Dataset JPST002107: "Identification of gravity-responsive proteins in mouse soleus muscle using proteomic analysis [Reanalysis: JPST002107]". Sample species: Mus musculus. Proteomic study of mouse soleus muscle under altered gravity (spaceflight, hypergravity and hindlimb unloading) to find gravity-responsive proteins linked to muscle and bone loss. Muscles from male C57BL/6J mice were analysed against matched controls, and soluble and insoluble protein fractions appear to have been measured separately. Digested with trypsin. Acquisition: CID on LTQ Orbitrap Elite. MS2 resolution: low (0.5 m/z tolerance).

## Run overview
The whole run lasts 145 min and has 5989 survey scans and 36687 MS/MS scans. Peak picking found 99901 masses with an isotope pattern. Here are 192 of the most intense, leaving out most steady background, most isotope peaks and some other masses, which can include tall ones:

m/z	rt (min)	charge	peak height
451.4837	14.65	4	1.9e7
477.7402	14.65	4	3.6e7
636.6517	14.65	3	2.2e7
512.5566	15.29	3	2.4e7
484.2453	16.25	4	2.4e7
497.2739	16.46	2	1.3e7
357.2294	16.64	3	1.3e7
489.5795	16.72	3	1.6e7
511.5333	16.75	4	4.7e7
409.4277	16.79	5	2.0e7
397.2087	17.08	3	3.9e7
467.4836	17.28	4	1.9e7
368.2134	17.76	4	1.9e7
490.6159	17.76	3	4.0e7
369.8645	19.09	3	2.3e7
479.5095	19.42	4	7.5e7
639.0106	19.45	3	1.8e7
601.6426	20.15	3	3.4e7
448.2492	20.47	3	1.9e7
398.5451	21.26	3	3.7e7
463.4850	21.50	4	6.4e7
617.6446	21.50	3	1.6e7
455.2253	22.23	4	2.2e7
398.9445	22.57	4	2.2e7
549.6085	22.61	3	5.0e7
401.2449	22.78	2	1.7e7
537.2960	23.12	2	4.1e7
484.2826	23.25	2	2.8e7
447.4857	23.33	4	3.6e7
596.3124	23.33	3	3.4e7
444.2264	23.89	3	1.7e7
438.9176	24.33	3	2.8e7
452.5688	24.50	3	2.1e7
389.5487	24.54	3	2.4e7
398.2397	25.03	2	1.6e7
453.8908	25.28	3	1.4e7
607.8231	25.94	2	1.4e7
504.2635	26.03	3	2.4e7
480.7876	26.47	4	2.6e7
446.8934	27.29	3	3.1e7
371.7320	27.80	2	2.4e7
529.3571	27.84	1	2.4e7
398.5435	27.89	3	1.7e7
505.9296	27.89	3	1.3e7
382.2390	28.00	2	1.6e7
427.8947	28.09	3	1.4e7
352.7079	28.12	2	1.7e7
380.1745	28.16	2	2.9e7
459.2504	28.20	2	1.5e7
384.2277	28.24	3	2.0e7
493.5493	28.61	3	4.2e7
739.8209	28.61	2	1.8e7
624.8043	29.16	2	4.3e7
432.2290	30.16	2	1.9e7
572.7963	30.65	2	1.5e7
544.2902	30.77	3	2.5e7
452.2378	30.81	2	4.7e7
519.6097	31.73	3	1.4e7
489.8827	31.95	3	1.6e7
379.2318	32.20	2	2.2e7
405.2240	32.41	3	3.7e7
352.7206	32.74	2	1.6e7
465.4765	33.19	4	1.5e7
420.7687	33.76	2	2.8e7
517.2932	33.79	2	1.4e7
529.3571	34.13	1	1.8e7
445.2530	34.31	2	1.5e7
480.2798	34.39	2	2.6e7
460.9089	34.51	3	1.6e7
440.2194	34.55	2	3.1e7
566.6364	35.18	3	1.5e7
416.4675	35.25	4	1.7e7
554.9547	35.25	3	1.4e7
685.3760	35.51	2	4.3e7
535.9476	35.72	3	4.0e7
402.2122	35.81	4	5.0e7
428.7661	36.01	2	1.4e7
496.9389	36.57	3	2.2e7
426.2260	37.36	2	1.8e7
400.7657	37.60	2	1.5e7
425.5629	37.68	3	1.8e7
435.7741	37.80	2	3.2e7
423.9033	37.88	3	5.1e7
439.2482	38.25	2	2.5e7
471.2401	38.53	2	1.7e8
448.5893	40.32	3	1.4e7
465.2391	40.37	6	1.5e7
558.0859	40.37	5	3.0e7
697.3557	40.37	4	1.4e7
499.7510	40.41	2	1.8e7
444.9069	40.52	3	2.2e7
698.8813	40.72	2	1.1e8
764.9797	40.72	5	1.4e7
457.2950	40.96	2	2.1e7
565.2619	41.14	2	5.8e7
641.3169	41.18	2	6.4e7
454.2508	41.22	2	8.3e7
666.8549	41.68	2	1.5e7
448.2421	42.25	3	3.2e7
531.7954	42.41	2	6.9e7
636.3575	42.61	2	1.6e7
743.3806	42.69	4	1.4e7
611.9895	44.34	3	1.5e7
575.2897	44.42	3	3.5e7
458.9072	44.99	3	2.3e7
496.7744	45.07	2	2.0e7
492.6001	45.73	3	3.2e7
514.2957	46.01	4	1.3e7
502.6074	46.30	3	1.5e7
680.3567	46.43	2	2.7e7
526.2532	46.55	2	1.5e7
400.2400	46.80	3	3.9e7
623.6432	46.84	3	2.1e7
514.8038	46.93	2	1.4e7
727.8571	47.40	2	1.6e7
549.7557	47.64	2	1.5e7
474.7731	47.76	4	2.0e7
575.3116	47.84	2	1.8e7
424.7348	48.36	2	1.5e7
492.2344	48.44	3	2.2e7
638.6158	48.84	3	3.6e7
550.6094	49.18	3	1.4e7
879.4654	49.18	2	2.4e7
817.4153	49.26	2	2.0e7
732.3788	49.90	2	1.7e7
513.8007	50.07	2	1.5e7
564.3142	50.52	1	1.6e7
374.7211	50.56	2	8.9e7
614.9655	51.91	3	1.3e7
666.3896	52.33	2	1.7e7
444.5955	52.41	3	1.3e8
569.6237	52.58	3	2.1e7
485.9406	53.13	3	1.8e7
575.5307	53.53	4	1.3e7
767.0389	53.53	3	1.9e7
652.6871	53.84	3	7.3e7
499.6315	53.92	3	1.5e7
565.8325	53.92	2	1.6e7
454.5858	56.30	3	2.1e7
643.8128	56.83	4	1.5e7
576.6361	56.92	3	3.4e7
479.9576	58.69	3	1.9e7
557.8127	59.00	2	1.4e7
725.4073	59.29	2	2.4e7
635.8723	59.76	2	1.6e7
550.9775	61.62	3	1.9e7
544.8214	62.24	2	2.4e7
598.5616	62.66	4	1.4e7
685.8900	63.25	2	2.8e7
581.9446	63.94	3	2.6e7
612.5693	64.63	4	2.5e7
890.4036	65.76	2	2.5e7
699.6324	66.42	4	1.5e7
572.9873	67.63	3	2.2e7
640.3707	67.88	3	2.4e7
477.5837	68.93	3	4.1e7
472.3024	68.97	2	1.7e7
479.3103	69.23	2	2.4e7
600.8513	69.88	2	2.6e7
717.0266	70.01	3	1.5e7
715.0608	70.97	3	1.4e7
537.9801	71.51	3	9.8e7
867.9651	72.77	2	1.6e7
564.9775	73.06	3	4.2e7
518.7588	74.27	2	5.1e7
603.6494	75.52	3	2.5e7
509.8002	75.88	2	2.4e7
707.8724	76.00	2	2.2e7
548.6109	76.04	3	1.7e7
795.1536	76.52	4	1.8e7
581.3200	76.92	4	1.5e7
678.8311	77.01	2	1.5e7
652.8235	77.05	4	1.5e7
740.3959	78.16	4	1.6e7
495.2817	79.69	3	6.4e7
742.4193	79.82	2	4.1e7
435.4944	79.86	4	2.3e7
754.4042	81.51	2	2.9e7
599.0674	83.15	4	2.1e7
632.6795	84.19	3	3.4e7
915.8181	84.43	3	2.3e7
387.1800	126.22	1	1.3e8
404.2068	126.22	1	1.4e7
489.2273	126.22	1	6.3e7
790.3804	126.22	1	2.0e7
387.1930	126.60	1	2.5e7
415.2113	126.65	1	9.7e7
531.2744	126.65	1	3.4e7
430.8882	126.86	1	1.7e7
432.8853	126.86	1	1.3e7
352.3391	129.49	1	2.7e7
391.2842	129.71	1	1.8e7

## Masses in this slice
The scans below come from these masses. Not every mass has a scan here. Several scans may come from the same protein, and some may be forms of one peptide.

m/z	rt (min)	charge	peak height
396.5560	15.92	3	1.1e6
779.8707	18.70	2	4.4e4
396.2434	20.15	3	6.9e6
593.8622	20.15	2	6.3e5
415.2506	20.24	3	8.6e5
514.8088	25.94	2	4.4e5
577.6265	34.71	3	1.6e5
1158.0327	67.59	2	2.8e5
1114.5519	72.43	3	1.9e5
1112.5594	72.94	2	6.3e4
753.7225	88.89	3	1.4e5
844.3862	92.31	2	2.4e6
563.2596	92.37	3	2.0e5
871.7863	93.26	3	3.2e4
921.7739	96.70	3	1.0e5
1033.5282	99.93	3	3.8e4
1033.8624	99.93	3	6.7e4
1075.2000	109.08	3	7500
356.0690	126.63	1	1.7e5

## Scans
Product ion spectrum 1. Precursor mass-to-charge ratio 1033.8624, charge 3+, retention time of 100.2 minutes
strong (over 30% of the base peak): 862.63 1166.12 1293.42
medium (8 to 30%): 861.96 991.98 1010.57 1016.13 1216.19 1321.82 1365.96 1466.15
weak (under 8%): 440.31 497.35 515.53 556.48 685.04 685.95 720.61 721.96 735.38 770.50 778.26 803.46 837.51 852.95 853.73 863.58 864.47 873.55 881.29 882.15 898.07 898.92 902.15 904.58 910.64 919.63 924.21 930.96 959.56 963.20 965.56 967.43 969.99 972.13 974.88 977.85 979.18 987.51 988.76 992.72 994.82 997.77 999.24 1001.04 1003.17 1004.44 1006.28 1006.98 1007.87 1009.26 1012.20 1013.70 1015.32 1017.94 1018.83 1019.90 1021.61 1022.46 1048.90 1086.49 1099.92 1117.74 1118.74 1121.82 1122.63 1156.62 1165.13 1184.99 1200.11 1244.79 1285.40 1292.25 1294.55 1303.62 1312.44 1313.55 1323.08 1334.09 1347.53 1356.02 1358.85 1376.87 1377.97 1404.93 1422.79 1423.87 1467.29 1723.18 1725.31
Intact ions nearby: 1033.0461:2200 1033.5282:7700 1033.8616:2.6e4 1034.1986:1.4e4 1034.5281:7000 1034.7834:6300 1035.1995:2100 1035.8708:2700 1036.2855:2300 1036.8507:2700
Ranking:
#1 APSDSGPGTSFLGSDPAWASN[Deamidated]LFVPLPVRR [75%]
#2 anything else [25%]
Peak annotations:
862.63 y15^2 or y24^3
965.56 y8-18
991.98 y18^2
1004.44 b11
1010.57 y29^3
1216.19 y22^2
1244.79 y23^2
1293.42 y24^2
1321.82 y25^2
1422.79 y27^2
1466.15 y28^2

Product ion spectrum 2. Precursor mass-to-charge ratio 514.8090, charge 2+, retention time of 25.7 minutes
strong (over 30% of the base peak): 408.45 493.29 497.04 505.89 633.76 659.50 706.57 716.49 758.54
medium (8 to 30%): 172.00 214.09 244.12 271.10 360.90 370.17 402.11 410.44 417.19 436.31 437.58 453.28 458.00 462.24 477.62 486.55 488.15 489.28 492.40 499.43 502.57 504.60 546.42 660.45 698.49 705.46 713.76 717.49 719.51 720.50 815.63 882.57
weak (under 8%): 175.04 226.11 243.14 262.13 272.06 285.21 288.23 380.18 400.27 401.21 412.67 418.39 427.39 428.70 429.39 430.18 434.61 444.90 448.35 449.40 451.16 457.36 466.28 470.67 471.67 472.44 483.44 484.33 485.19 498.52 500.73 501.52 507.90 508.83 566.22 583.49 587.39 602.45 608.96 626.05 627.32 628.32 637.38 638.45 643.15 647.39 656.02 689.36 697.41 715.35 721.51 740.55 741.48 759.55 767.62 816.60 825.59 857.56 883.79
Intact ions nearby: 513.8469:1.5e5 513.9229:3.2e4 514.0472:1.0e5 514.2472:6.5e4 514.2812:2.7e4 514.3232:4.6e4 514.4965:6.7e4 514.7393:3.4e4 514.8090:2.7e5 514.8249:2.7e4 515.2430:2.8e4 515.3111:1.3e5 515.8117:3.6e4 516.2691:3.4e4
Ranking: unassigned

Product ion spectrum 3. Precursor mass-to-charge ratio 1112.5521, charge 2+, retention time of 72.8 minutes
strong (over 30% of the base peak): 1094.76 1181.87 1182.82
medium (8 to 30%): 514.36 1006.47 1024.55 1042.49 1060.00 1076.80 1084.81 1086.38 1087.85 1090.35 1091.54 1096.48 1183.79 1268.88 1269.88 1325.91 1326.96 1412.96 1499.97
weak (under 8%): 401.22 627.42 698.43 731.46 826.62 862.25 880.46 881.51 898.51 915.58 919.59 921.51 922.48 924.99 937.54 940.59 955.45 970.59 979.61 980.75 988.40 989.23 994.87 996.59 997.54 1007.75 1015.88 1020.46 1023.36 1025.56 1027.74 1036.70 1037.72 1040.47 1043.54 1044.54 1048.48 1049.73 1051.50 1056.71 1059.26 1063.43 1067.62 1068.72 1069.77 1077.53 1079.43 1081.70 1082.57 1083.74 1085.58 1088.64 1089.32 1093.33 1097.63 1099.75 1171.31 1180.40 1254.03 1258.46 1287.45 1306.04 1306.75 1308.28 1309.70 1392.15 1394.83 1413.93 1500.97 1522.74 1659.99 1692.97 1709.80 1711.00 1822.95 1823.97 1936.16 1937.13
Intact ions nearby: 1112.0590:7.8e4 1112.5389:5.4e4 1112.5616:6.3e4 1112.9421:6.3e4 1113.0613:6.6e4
Ranking:
#1 VFESTC[Carbamidomethyl]SSGSPGSNQALLLLR at M+1 [30%]
#2 VFESTC[Carbamidomethyl]SSGSPGSN[Deamidated]QALLLLR [10%]
#3 anything else [60%]
Either deamidation, or the instrument picked a heavier isotope.
Peak annotations, taking the likeliest candidate:
514.36 y4
826.62 y7
880.46 b8-18
898.51 b8
937.54 b9-18
940.59 y8
955.45 b9
989.23 y19^2
1024.55 b10-18
1025.56 b10-18 iso1
1027.74 y9
1042.49 b10
1043.54 b10 iso1
1084.81 y10
1181.87 y11
1182.82 y11 iso1
1268.88 y12
1269.88 y12 iso1
1325.91 y13
1326.96 y13 iso1
1394.83 y14-18
1412.96 y14
1413.93 y14 iso1
1499.97 y15
1500.97 y15 iso1
1659.99 y16
1709.80 b17
1711.00 b17 iso1
1822.95 b18
1823.97 b18 iso1
1936.16 b19
1937.13 b19 iso1

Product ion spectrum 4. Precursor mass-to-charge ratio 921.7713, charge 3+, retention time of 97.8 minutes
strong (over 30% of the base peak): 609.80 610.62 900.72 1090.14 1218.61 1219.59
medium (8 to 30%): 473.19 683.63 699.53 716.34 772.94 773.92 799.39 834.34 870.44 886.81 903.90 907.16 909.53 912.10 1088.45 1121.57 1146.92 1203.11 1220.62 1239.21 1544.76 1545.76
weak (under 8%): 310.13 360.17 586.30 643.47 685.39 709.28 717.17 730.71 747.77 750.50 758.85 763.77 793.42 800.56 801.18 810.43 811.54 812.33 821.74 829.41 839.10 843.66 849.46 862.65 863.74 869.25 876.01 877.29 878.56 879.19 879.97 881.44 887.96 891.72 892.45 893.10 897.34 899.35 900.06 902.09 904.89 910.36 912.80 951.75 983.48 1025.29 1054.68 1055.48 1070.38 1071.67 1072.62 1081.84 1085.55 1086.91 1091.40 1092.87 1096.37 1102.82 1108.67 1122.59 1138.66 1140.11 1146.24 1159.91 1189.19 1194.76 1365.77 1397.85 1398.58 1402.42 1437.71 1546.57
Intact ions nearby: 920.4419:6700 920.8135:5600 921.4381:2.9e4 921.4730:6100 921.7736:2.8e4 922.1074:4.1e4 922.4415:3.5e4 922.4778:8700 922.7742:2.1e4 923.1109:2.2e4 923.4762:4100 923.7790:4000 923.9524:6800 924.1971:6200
Ranking:
#1 FSKEEIDQMFAAFPPDVTGNLDYK at M+1 [80%]
#2 FSKEEIDQ[Deamidated]MFAAFPPDVTGNLDYK [5%]
#3 anything else [15%]
Peak annotations, taking the likeliest candidate:
310.13 y2
609.80 y11^2
683.63 y12^2
699.53 b12^2
709.28 y6
716.34 b6-18
772.94 b13^2
810.43 y7
849.46 b7
909.53 y8
910.36 y8 iso1
1071.67 y19^2
1108.67 b9
1121.57 y10
1122.59 y10 iso1
1218.61 y11
1219.59 y11 iso1
1365.77 y12
1544.76 b13
1545.76 b13 iso1

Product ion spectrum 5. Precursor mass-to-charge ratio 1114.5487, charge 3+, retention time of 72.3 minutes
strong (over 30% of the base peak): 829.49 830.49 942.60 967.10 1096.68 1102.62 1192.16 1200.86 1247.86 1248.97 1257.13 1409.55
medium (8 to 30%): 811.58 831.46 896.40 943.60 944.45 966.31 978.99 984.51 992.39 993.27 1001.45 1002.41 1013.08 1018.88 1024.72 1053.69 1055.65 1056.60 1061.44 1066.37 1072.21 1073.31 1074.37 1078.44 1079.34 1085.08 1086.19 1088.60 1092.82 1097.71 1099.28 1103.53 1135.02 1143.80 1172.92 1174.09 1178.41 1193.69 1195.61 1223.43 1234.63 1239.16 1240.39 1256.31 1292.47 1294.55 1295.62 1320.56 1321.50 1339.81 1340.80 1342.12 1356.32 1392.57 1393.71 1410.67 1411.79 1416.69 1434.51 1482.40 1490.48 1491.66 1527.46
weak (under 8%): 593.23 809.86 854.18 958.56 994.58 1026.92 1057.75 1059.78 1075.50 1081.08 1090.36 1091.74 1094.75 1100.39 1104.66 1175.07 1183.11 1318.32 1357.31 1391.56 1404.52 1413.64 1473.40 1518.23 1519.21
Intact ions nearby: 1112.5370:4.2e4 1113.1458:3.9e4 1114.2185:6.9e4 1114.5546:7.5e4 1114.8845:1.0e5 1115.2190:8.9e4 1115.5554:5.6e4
Ranking: no reliable match

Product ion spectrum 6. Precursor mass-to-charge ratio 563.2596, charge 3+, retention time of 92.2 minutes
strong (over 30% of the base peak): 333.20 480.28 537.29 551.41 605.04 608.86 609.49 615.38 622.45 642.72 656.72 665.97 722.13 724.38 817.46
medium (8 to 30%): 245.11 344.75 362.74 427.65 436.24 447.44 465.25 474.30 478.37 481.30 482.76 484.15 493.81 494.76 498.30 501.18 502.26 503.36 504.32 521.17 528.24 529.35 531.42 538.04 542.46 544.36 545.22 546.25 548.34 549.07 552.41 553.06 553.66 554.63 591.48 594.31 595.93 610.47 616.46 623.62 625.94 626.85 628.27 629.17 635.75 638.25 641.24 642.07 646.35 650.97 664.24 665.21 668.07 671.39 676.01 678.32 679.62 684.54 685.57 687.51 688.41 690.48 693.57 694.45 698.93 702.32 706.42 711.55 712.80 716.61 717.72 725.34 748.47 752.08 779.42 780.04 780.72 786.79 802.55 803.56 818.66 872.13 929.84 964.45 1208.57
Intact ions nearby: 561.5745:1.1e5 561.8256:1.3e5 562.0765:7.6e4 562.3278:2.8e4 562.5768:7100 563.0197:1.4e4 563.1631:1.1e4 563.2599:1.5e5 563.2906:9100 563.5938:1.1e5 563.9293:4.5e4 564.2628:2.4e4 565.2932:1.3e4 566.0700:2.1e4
Ranking:
#1 IC[Carbamidomethyl]DLLSDFDEFSAR [99%]
Peak annotations:
333.20 y3
436.24 y7^2
480.28 y4
481.30 y4 iso1
482.76 b8^2
493.81 y8^2
502.26 b4
537.29 y9^2
605.04 b10^2
609.49 y5
610.47 y5 iso1
615.38 b5
616.46 b5 iso1
678.32 b11^2
702.32 b6
722.13 b12^2
724.38 y6
725.34 y6 iso1
817.46 b7
964.45 b8
1208.57 b10

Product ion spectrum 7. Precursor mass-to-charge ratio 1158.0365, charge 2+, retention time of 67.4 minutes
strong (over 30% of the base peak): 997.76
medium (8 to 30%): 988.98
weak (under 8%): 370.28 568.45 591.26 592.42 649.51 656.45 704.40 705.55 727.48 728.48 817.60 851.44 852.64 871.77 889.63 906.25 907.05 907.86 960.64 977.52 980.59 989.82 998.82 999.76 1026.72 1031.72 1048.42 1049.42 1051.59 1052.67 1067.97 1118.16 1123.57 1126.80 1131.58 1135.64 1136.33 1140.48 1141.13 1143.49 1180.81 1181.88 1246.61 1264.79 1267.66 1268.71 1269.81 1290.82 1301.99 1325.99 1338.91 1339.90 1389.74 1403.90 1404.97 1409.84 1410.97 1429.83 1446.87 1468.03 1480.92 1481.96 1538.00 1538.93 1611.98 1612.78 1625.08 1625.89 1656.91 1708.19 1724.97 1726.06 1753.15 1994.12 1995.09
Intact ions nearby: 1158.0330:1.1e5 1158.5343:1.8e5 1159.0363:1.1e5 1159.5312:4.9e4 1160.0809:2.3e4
Ranking:
#1 [Carbamidomethyl]-YTPSGQSGAAASESLFISNHAY [70%]
#2 anything else [30%]
Peak annotations:
591.26 y5
592.42 y5 iso1
704.40 y6
705.55 y6 iso1
851.44 y7
852.64 y7 iso1
997.76 y20^2
1031.72 b11-17
1051.59 y9
1052.67 y9 iso1
1180.81 y10
1181.88 y10 iso1
1267.66 y11
1268.71 y11 iso1
1338.91 y12
1409.84 y13
1410.97 y13 iso1
1446.87 b15-18
1538.00 y15
1611.98 b16
1724.97 b17
1726.06 b17 iso1
1994.12 y20
1995.09 y20 iso1

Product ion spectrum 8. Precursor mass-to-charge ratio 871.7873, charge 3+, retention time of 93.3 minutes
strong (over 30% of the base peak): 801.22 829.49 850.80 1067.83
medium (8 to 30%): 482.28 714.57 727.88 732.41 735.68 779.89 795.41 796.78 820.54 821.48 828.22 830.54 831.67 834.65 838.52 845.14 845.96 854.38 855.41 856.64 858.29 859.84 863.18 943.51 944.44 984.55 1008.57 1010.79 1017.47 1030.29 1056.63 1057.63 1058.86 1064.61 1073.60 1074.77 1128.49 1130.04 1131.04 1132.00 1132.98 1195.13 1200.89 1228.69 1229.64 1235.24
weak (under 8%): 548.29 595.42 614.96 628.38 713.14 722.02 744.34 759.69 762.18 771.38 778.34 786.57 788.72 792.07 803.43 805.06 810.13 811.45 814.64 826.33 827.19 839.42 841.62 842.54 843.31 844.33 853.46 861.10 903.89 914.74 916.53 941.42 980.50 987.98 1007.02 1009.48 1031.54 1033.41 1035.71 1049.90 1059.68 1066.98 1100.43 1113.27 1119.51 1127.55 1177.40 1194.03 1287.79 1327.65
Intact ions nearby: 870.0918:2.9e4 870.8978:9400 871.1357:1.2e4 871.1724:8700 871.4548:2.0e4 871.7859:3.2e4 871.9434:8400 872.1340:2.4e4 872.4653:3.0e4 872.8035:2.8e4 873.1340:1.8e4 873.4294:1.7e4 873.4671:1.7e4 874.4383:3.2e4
Ranking:
#1 INKLMN[Ammonia-loss]ESLM[Oxidation]LVTALNPHIGYDK [40%]
#2 INKLM[Oxidation]N[Ammonia-loss]ESLMLVTALNPHIGYDK [20%]
#3 IN[Ammonia-loss]KLM[Oxidation]NESLMLVTALNPHIGYDK [10%]
#4 anything else [30%]
Same sequence; the site is what is uncertain.
Peak annotations, taking the likeliest candidate:
482.28 y4
595.42 y5
614.96 y11^2
732.41 y6
811.45 y7-18
826.33 b7
829.49 y7
830.54 y7 iso1
850.80 y15^2
943.51 y8
944.44 y8 iso1
1008.57 b9-18
1056.63 y9
1057.63 y9 iso1
1127.55 y10
1130.04 y20^2
1228.69 y11
1229.64 y11 iso1
1327.65 y12

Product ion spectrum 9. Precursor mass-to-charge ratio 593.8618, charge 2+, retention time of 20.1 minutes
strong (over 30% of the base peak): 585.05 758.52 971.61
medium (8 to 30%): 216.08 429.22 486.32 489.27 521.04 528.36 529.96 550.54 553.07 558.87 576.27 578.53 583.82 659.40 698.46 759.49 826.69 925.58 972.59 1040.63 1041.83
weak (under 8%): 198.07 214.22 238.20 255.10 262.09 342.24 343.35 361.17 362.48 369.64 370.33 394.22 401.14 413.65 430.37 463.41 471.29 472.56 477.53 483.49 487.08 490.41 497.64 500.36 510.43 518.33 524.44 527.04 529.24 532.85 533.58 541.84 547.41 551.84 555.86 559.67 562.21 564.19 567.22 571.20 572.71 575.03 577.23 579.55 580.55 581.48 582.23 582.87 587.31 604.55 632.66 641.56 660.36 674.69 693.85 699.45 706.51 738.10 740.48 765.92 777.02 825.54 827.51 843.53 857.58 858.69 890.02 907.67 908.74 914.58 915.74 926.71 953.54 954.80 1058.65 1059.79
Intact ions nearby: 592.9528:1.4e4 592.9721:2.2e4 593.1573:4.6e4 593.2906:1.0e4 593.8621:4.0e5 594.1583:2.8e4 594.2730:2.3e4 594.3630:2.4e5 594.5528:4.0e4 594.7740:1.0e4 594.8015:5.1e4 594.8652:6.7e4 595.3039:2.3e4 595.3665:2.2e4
Ranking:
#1 SKGGVVGIKVDK [99%]
Peak annotations:
198.07 b2-18
216.08 b2
262.09 y2
361.17 y3
429.22 b5
430.37 b5 iso1
471.29 y4-18
486.32 y10^2
489.27 y4
490.41 y4 iso1
500.36 a6
521.04 b11^2
528.36 b6
529.24 b6 iso1
550.54 y11^2
585.05 parent-18^2
659.40 y6
660.36 y6 iso1
698.46 b8
699.45 b8 iso1
740.48 y7-18
758.52 y7
759.49 y7 iso1
857.58 y8
858.69 y8 iso1
907.67 b10-18
914.58 y9
915.74 y9 iso1
925.58 b10
926.71 b10 iso1
953.54 y10-18
971.61 y10
972.59 y10 iso1
1040.63 b11
1041.83 b11 iso1

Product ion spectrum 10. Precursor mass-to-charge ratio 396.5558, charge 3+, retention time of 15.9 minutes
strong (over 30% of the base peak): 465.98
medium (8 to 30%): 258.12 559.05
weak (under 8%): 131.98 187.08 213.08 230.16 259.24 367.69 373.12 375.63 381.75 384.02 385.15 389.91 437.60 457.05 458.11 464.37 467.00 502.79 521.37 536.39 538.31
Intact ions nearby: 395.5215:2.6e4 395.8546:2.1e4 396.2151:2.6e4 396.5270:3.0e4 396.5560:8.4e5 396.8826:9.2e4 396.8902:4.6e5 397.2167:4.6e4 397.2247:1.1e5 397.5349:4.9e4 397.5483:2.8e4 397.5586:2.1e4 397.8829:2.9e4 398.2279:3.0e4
Ranking:
#1 AWGGK[Carbamidomethyl]KENLK [30%]
#2 AWGGKK[Carbamidomethyl]ENLK [30%]
#3 AWGGKKE[Carbamidomethyl]NLK [10%]
#4 anything else [30%]
Same sequence; the site is what is uncertain.
Peak annotations, taking the likeliest candidate:
230.16 a2
258.12 b2
373.12 y9^3
465.98 y8^2
559.05 y9^2

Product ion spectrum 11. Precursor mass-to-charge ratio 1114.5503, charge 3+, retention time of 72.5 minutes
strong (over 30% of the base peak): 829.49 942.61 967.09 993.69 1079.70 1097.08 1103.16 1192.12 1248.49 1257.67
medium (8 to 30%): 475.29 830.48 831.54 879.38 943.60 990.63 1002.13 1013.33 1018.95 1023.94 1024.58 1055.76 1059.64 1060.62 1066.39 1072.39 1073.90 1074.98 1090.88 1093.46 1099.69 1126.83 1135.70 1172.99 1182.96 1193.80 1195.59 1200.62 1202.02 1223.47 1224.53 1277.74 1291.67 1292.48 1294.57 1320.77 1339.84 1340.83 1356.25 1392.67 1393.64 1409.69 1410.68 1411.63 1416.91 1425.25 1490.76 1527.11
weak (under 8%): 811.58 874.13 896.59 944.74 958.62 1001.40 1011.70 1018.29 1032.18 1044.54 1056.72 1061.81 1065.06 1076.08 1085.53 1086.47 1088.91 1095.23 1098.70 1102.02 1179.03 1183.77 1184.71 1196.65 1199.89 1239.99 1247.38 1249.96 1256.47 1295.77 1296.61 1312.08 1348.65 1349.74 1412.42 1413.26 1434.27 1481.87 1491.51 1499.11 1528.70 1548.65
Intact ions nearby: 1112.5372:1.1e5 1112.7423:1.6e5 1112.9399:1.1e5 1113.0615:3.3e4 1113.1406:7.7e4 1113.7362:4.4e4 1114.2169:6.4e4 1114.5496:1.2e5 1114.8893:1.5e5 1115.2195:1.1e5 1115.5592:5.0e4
Ranking: unknown

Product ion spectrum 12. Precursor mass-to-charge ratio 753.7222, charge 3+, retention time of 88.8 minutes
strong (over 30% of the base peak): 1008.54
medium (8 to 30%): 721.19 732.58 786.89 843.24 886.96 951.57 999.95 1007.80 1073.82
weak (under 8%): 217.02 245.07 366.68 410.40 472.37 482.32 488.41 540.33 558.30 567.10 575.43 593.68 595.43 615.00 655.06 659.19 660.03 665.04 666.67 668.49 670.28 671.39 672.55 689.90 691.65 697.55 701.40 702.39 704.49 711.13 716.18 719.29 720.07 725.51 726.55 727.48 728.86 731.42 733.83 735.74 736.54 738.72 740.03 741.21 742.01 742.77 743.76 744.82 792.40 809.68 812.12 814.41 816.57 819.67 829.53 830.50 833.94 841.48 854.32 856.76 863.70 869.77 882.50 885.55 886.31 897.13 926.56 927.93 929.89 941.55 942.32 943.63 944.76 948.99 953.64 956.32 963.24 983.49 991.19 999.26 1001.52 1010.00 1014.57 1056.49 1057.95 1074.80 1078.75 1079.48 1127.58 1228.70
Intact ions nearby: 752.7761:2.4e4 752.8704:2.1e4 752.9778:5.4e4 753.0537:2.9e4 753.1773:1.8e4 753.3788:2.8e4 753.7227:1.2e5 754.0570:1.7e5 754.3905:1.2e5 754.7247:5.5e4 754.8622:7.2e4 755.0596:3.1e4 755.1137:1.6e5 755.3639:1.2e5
Ranking:
#1 LMNESLMLVTALNPHIGYDK [99%]
Peak annotations:
615.00 y11^2
721.19 y13^2
732.58 y6
786.89 y14^2
829.53 y7
830.50 y7 iso1
843.24 y15^2
886.96 y16^2
943.63 y8
944.76 y8 iso1
999.95 b18^2
1007.80 y18^2
1073.82 y19^2

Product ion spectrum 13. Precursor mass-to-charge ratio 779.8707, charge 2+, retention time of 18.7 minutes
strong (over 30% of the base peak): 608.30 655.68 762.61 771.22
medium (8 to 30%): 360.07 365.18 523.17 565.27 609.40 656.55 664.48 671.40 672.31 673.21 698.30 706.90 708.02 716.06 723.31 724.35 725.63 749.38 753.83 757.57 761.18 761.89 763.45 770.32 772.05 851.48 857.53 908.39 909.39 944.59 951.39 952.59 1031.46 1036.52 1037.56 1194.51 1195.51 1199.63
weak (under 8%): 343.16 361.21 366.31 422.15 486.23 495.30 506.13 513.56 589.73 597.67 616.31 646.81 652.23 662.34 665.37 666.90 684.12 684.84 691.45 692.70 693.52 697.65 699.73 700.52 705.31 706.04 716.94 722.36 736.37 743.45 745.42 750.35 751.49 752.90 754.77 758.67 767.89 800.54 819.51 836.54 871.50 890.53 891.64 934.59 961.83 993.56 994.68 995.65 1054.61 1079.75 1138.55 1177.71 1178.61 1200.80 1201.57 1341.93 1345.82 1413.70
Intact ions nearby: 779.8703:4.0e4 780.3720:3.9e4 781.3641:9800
Ranking:
#1 C[Carbamidomethyl]AQYK[Carbamidomethyl]KDGADFAK [45%]
#2 C[Carbamidomethyl]AQYKK[Carbamidomethyl]DGADFAK [30%]
#3 anything else [25%]
Same sequence; the site is what is uncertain.
Peak annotations, taking the likeliest candidate:
343.16 b3-17
360.07 b3
361.21 b3 iso1
365.18 y3
366.31 y3 iso1
506.13 b4-17
523.17 b4
608.30 y6
609.40 y6 iso1
664.48 y11^2
671.40 b11^2
705.31 y7-18
706.90 b12^2
723.31 y7
724.35 y7 iso1
771.22 parent-18^2
851.48 y8
951.39 b7
952.59 b7 iso1
1036.52 y9
1037.56 y9 iso1
1194.51 b10
1195.51 b10 iso1
1199.63 y10
1200.80 y10 iso1

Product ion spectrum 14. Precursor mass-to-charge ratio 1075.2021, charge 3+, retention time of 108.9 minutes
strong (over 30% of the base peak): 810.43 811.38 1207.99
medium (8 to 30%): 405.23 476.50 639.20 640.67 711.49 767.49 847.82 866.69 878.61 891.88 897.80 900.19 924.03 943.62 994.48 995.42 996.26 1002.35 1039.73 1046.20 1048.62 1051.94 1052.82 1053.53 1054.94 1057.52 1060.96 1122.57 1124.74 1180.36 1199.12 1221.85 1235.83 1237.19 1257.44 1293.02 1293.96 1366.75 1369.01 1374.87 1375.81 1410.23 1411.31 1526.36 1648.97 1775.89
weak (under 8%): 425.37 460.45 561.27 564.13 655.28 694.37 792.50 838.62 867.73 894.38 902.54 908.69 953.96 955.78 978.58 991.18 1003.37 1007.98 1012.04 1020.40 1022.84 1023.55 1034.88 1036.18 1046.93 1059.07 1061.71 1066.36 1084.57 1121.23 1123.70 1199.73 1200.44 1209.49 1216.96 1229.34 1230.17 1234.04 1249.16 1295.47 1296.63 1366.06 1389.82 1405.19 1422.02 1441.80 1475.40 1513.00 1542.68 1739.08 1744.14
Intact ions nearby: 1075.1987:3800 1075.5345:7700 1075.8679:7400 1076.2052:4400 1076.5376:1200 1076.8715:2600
Ranking:
#1 [Carbamidomethyl]-THTQDAVPLTLGQEFSGYVQQVQYAMVR [50%]
#2 TH[Carbamidomethyl]TQDAVPLTLGQEFSGYVQQVQYAMVR [15%]
#3 THTQD[Carbamidomethyl]AVPLTLGQEFSGYVQQVQYAMVR [5%]
#4 anything else [30%]
Same sequence; the site is what is uncertain.
Peak annotations, taking the likeliest candidate:
405.23 y3
476.50 y4
694.37 b6-17
711.49 b6
767.49 y6
792.50 b7-18
810.43 b7
811.38 b7 iso1
838.62 y14^2
866.69 y7
867.73 y7 iso1
891.88 b16^2
994.48 y8
995.42 y17^2
1002.35 b18^2
1051.94 b19^2 or y18^2
1122.57 y9
1123.70 y9 iso1
1207.99 y21^2
1221.85 y10
1229.34 b22^2
1257.44 y22^2
1293.02 y23^2
1374.87 b24^2
1410.23 b25^2
1441.80 y12

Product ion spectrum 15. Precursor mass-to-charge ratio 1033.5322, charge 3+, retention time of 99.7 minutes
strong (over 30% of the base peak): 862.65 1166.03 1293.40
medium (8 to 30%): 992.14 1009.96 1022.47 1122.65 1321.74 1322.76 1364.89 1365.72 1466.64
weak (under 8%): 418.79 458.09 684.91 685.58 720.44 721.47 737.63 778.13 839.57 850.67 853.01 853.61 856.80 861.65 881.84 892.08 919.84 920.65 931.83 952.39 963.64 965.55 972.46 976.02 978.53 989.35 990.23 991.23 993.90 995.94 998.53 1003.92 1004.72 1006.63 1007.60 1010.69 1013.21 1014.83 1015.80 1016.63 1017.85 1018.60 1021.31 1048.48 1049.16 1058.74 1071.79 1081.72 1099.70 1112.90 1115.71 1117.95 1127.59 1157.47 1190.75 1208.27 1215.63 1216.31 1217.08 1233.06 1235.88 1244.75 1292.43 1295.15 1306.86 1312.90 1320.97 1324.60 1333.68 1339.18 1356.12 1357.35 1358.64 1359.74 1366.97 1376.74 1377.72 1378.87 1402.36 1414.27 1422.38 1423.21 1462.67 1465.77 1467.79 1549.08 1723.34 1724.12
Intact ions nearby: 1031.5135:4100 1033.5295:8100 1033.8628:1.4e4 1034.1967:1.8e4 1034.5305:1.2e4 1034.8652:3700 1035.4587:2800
Ranking:
#1 APSDSGPGTSFLGSDPAWASNLFVPLPVRR [90%]
Peak annotations:
684.91 y12^2
720.44 y6-17
778.13 y13^2
965.55 y8-18
1009.96 y29^3
1215.63 y22^2
1364.89 y26^2
1376.74 b15
1377.72 b15 iso1
1422.38 y27^2
1462.67 b29^2
1465.77 y28^2

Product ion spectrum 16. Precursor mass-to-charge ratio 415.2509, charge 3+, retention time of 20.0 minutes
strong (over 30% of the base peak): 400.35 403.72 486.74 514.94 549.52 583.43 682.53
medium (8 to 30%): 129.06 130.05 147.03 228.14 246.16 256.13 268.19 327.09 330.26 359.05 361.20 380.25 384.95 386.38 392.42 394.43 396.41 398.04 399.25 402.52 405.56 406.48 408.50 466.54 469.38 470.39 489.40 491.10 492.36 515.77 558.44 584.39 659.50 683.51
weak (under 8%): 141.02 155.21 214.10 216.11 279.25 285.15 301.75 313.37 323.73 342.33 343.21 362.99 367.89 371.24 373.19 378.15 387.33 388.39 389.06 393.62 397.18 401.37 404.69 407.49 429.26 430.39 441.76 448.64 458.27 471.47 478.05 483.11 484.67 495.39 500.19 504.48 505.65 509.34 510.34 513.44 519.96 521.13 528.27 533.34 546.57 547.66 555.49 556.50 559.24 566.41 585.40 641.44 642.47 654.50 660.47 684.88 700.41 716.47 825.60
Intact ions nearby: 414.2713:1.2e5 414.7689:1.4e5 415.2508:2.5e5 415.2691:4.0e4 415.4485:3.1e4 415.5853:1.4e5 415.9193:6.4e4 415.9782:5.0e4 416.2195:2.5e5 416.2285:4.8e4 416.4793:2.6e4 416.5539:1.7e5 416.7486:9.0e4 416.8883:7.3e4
Ranking: unidentified

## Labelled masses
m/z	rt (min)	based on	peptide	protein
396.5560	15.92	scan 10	AWGGK[Carbamidomethyl]KENLK (only a guess)	Aldoa, if the peptide is right
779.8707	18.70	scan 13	C[Carbamidomethyl]AQYK[Carbamidomethyl]KDGADFAK (only a guess)	Aldoa (or a close relative), if the peptide is right
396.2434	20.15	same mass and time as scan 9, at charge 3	SKGGVVGIKVDK	Aldoa
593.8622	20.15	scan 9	SKGGVVGIKVDK	Aldoa
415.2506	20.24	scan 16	unassigned	-
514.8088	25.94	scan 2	unassigned	-
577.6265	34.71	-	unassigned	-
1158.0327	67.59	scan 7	[Carbamidomethyl]-YTPSGQSGAAASESLFISNHAY (uncertain)	Aldoa, if the peptide is right
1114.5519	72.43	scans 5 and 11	unassigned	-
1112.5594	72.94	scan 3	VFESTC[Carbamidomethyl]SSGSPGSNQALLLLR at M+1 (only a guess)	Lrpprc, if the peptide is right
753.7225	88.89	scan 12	LMNESLMLVTALNPHIGYDK	Fh
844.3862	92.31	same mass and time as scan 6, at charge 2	IC[Carbamidomethyl]DLLSDFDEFSAR	Adss1
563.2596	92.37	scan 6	IC[Carbamidomethyl]DLLSDFDEFSAR	Adss1
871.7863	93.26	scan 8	INKLMN[Ammonia-loss]ESLM[Oxidation]LVTALNPHIGYDK (only a guess)	Fh, if the peptide is right
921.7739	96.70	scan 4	FSKEEIDQMFAAFPPDVTGNLDYK at M+1 (modification uncertain)	Myl2
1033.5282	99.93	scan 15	APSDSGPGTSFLGSDPAWASNLFVPLPVRR	Phyhd1
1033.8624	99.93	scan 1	APSDSGPGTSFLGSDPAWASN[Deamidated]LFVPLPVRR (uncertain)	Phyhd1, if the peptide is right
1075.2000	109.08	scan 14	[Carbamidomethyl]-THTQDAVPLTLGQEFSGYVQQVQYAMVR (only a guess)	Fh, if the peptide is right
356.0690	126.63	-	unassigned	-